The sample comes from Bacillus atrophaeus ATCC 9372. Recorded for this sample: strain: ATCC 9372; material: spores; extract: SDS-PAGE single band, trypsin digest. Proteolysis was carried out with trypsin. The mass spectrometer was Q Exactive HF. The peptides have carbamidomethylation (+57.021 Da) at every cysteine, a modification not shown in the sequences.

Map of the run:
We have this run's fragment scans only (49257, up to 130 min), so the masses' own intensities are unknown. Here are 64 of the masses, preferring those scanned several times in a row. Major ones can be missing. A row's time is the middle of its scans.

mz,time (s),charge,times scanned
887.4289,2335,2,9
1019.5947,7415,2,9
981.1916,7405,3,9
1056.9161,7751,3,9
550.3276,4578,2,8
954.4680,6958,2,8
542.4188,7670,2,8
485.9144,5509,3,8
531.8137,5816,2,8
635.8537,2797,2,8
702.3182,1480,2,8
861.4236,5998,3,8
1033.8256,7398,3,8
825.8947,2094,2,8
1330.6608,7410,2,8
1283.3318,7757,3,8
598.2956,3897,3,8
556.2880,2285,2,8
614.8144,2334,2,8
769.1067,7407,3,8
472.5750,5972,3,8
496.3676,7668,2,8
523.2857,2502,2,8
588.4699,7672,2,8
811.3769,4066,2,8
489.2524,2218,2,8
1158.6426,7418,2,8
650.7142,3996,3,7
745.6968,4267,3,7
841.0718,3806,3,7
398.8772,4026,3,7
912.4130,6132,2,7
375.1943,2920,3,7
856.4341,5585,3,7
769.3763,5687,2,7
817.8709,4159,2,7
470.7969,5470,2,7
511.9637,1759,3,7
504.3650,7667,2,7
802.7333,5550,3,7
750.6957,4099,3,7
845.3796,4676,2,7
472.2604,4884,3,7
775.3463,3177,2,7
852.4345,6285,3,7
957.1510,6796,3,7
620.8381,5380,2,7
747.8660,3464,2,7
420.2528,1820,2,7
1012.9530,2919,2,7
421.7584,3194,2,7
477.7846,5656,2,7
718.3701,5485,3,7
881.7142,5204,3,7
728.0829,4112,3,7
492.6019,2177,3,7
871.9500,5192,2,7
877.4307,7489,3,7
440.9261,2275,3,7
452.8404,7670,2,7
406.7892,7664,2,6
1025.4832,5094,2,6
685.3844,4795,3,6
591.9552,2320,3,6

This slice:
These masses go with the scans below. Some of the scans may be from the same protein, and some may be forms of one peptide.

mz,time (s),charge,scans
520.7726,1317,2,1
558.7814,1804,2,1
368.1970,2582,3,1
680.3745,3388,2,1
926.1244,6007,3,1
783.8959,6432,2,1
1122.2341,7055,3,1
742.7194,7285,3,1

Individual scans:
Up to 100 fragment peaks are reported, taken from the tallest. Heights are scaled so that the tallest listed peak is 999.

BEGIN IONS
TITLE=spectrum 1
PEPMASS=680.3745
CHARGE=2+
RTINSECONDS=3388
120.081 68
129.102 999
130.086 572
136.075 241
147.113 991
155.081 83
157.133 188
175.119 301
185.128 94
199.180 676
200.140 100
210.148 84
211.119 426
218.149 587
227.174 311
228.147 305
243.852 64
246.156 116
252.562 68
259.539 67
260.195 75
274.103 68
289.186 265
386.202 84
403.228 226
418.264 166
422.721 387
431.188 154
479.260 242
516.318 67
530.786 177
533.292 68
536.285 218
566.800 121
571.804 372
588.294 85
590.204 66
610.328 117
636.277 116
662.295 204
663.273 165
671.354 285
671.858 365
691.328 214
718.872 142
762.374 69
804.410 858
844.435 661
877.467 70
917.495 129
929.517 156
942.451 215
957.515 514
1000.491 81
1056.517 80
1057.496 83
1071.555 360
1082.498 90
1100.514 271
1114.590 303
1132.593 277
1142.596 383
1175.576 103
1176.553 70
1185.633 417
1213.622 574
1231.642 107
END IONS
Assignments: 147.11 = y1 +K, 218.15 = y2 +A, 289.19 = y3 +A, 403.23 = y4 +N, 516.32 = y5 +L, 1132.59 = y11, 566.80 = y11++, 228.15 = b2 +AR, 610.33 = b6, 844.44 = b8 +AY, 422.72 = b8++, 957.52 = b9 +L, 479.26 = b9++, 1071.56 = b10 +N, 536.29 = b10++, 1142.60 = b11 +A, 571.80 = b11++, 1213.62 = b12 +A, 129.10 = y1-H2O, 130.09 = y1-NH3, 200.14 = y2-H2O, 386.20 = y4-NH3, 1114.59 = y11-H2O, 211.12 = b2-NH3, 929.52 = a9, 1185.63 = a12, 671.86 = prec-NH3++, 155.08 = int. PG, 136.08 = imm. Y
Ranking:
#1 ARPGVEAYLNAAK [99%]

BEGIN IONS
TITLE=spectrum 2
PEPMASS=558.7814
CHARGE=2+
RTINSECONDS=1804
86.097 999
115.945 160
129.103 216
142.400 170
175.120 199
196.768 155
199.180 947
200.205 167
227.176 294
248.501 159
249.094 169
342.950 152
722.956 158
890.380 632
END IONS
Assignments: 175.12 = y1 +R, 890.38 = y7, 227.18 = b2 +II, 199.18 = a2, 86.10 = imm. L/I
Ranking:
#1 IIEAQEEER [90%]

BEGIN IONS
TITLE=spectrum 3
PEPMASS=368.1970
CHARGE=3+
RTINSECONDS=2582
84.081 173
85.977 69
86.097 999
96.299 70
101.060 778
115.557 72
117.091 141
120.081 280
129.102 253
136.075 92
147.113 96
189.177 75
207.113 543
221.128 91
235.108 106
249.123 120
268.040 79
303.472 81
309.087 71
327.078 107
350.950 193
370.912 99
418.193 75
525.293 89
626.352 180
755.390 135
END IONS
Assignments: 147.11 = y1 +K, 525.29 = y4 +SYK, 626.35 = y5 +T, 755.39 = y6 +E, 129.10 = y1-H2O, 84.08 = imm. K-NH3, 86.10 = imm. L/I, 120.08 = imm. F, 136.08 = imm. Y
Ranking:
#1 LSFETSYKK [98%]

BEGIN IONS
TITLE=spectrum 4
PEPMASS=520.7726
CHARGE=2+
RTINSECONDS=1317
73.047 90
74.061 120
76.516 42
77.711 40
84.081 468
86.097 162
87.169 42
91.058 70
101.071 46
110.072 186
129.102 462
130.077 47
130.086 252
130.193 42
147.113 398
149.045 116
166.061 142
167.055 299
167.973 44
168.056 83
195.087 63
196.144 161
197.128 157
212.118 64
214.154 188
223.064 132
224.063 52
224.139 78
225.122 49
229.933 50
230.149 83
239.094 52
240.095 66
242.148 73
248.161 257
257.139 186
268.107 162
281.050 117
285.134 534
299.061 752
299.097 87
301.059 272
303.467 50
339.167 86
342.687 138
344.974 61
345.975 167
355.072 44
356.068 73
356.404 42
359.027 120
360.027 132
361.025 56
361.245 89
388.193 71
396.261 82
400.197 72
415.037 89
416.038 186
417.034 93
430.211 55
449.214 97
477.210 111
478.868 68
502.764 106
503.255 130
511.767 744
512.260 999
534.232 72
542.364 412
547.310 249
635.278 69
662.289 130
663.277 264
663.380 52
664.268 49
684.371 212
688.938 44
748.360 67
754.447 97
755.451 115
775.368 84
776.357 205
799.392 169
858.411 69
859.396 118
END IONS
Assignments: 147.11 = y1 +K, 248.16 = y2 +T, 361.25 = y3 +L, 547.31 = y5 +GE, 684.37 = y6 +H, 342.69 = y6++, 799.39 = y7 +D, 400.20 = y7++, 242.15 = b2 +QL, 129.10 = y1-H2O, 130.09 = y1-NH3, 230.15 = y2-H2O, 224.14 = b2-H2O, 225.12 = b2-NH3, 339.17 = b3-H2O, 477.21 = b4-NH3, 534.23 = b5-NH3, 662.29 = b6-H2O, 663.28 = b6-NH3, 775.37 = b7-H2O, 776.36 = b7-NH3, 388.19 = b7-H2O++, 101.07 = a1, 214.15 = a2, 511.77 = prec-H2O++, 512.26 = prec-NH3++, 195.09 = int. HG, 74.06 = imm. T, 84.08 = imm. K-NH3, 86.10 = imm. L/I, 110.07 = imm. H
Ranking:
#1 QLDHGELTK [99%]

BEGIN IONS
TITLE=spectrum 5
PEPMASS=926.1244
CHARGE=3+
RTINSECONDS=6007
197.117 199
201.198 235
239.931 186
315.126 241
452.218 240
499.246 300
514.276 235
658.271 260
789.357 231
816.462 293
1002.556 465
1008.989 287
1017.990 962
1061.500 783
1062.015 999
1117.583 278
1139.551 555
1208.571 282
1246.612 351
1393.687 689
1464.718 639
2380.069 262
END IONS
Assignments: 816.46 = y8, 1002.56 = y10 +SV, 1117.58 = y11 +D, 1246.61 = y12 +E, 1393.69 = y13 +F, 1464.72 = y14 +A, 1017.99 = y19++, 1061.50 = y20++ +S, 1139.55 = y22++ +GV, 499.25 = b5, 1008.99 = y19-H2O++, 315.13 = int. AEN
Ranking:
#1 AAENLGVSPAECIAFEDSVNGSIAAKR [90%]

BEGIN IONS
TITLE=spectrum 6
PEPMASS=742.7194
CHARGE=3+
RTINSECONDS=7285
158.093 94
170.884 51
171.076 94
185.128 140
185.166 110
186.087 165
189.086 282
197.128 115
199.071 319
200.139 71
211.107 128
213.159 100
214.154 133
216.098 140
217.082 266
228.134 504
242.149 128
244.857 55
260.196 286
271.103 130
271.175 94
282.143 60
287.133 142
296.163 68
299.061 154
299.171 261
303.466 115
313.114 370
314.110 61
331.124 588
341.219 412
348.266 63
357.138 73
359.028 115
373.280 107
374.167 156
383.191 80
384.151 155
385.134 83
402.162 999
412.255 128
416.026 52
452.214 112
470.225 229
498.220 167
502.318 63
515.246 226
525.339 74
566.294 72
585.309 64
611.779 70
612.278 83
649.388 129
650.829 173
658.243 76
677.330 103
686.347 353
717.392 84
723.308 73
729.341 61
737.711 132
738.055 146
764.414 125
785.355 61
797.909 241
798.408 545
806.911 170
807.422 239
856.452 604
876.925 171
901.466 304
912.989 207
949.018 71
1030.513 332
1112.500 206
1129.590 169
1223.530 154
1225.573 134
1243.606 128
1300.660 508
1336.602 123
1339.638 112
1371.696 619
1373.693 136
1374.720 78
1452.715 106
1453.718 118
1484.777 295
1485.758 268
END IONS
Assignments: 260.20 = y2 +LK, 373.28 = y3 +I, 502.32 = y4 +E, 649.39 = y5 +F, 764.41 = y6 +D, 901.47 = y7 +H, 1030.51 = y8 +E, 1129.59 = y9 +V, 1300.66 = y11 +GN, 650.83 = y11++, 1371.70 = y12 +A, 686.35 = y12++, 1484.78 = y13 +I, 806.91 = y14++ +Q, 856.45 = y15++ +V, 912.99 = y16++ +L, 217.08 = b2 +DT, 331.12 = b3 +N, 402.16 = b4 +A, 515.25 = b5 +L, 677.33 = y12-H2O++, 797.91 = y14-H2O++, 798.41 = y14-NH3++, 199.07 = b2-H2O, 313.11 = b3-H2O, 384.15 = b4-H2O, 385.13 = b4-NH3, 498.22 = b5-NH3, 189.09 = a2, 374.17 = a4, 158.09 = int. NA-CO, 185.13 = int. AL, 185.17 = int. LV-CO, 186.09 = int. NA, 200.14 = int. VQ-CO, 213.16 = int. LV, 214.15 = int. QI-CO, 216.10 = int. TN, 228.13 = int. VQ, 242.15 = int. QI, 287.13 = int. TNA, 299.17 = int. NAL, 341.22 = int. LVQ, 412.26 = int. ALVQ
Ranking:
#1 DTNALVQIAGNVEHDFEILK [99%]

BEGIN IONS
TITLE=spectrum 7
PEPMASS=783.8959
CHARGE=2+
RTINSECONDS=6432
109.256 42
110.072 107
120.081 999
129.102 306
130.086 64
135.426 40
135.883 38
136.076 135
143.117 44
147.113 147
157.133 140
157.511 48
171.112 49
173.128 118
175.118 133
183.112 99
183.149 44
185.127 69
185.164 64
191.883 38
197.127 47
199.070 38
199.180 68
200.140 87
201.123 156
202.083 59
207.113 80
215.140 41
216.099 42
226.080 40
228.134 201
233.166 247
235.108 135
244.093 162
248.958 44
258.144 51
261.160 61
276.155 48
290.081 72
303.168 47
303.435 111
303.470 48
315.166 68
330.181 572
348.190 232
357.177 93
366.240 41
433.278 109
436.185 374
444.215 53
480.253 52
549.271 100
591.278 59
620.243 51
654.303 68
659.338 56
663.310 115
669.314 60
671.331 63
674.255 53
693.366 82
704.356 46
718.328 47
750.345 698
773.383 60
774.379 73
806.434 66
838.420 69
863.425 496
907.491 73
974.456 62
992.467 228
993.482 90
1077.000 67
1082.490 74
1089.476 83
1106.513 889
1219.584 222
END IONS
Assignments: 147.11 = y1 +K, 276.16 = y2 +E, 436.19 = y3 +C, 549.27 = y4 +I, 663.31 = y5 +N, 750.35 = y6 +S, 863.43 = y7 +I, 992.47 = y8 +E, 1106.51 = y9 +N, 1219.58 = y10 +I, 201.12 = b2 +IS, 348.19 = b3 +F, 704.36 = b6 +INE, 129.10 = y1-H2O, 130.09 = y1-NH3, 258.14 = y2-H2O, 974.46 = y8-H2O, 1089.48 = y9-NH3, 183.11 = b2-H2O, 330.18 = b3-H2O, 173.13 = a2, 200.14 = int. IN-CO, 202.08 = int. SN, 207.11 = int. SF-CO, 216.10 = int. NE-CO, 226.08 = int. NE-H2O, 228.13 = int. IN, 233.17 = int. FI-CO, 235.11 = int. SF, 244.09 = int. NE, 261.16 = int. FI, 290.08 = int. CE, 315.17 = int. ISN, 357.18 = int. INE, 120.08 = imm. F
Ranking:
#1 ISFINEISNICEK [99%]

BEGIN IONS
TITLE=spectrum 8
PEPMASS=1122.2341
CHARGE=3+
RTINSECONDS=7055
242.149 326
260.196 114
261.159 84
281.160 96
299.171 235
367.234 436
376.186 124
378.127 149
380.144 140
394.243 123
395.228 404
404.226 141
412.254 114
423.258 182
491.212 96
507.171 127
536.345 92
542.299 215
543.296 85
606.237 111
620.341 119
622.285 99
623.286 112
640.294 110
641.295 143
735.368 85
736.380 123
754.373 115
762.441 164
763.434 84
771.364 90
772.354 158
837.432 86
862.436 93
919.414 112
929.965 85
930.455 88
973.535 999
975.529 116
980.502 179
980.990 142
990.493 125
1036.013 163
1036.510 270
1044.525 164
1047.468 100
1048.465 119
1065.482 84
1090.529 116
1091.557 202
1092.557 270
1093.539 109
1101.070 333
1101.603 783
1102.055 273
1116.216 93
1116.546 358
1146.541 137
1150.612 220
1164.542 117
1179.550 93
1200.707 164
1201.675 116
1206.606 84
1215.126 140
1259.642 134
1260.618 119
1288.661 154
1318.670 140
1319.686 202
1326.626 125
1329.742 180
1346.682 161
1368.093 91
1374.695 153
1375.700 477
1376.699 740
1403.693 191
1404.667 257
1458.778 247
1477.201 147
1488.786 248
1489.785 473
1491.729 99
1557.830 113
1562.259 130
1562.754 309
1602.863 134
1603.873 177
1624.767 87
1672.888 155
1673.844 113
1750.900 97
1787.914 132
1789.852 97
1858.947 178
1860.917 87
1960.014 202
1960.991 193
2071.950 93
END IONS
Assignments: 260.20 = y2 +LK, 423.26 = y3 +Y, 536.35 = y4 +L, 762.44 = y6 +PE, 973.54 = y8 +PN, 1200.71 = y10 +VK, 1329.74 = y11 +E, 1458.78 = y12 +E, 1557.83 = y13 +V, 1672.89 = y14 +D, 1787.91 = y15 +D, 1858.95 = y16 +A, 929.97 = y16++, 1960.01 = y17 +T, 980.50 = y17++, 1044.53 = y18++ +Q, 1101.07 = y19++ +I, 1150.61 = y20++ +V, 1215.13 = y21++ +E, 1288.66 = y22++ +F, 1403.69 = y24++ +DD, 1477.20 = y25++ +F, 1562.26 = y27++ +GL, 242.15 = b2 +QI, 299.17 = b3 +G, 412.25 = b4 +L, 1065.48 = b9, 1164.54 = b10 +V, 1036.01 = y18-NH3++, 1092.56 = y19-NH3++, 1206.61 = y21-NH3++, 281.16 = b3-H2O, 394.24 = b4-H2O, 395.23 = b4-NH3, 542.30 = b5-NH3, 771.36 = b7-H2O, 772.35 = b7-NH3, 919.41 = b8-NH3, 1047.47 = b9-H2O, 1048.47 = b9-NH3, 1146.54 = b10-H2O, 1259.64 = b11-H2O, 1260.62 = b11-NH3, 1789.85 = b16-H2O, 1116.22 = prec-H2O+++, 1116.55 = prec-NH3+++, 261.16 = int. LF, 376.19 = int. LFD, 378.13 = int. FDD, 491.21 = int. LFDD, 507.17 = int. DDFE, 1036.51 = y18-NH3++ M+1, 1562.75 = y27++ M+1
Ranking:
#1 QIGLFDDFEVIQTADDVEEVKPNPELYLK [99%]

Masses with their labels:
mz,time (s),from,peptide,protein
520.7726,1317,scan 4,QLDHGELTK,Phosphoglycolate phosphatase (A0ABN3Z614)
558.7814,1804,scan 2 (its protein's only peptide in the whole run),IIEAQEEER,Signal transduction histidine-protein kinase/phosphatase DegS (A0ABM5M1Q8) (rests on one peptide)
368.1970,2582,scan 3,LSFETSYKK,UDP-glucose 6-dehydrogenase (A0ABN3ZES7)
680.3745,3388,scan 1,ARPGVEAYLNAAK,Phosphoglycolate phosphatase (A0ABN3Z614)
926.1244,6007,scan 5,AAENLGVSPAECIAFEDSVNGSIAAKR,Phosphoglycolate phosphatase (A0ABN3Z614)
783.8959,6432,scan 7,ISFINEISNICEK,UDP-glucose 6-dehydrogenase (A0ABN3ZES7)
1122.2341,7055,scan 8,QIGLFDDFEVIQTADDVEEVKPNPELYLK,Phosphoglycolate phosphatase (A0ABN3Z614)
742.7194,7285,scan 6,DTNALVQIAGNVEHDFEILK,UDP-glucose 6-dehydrogenase (A0ABN3ZES7)

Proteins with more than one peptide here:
- Scans 1, 4, 5 and 8: 4 peptides of Phosphoglycolate phosphatase (BATR1942_02215, A0ABN3Z614). These scans cover residues 63-71, 86-98 and 121-176 of its 220 residues.
- Scans 3, 6 and 7: 3 peptides of UDP-glucose 6-dehydrogenase (BATR1942_16035, A0ABN3ZES7). These scans cover residues 64-72, 215-227 and 264-283 of its 438 residues.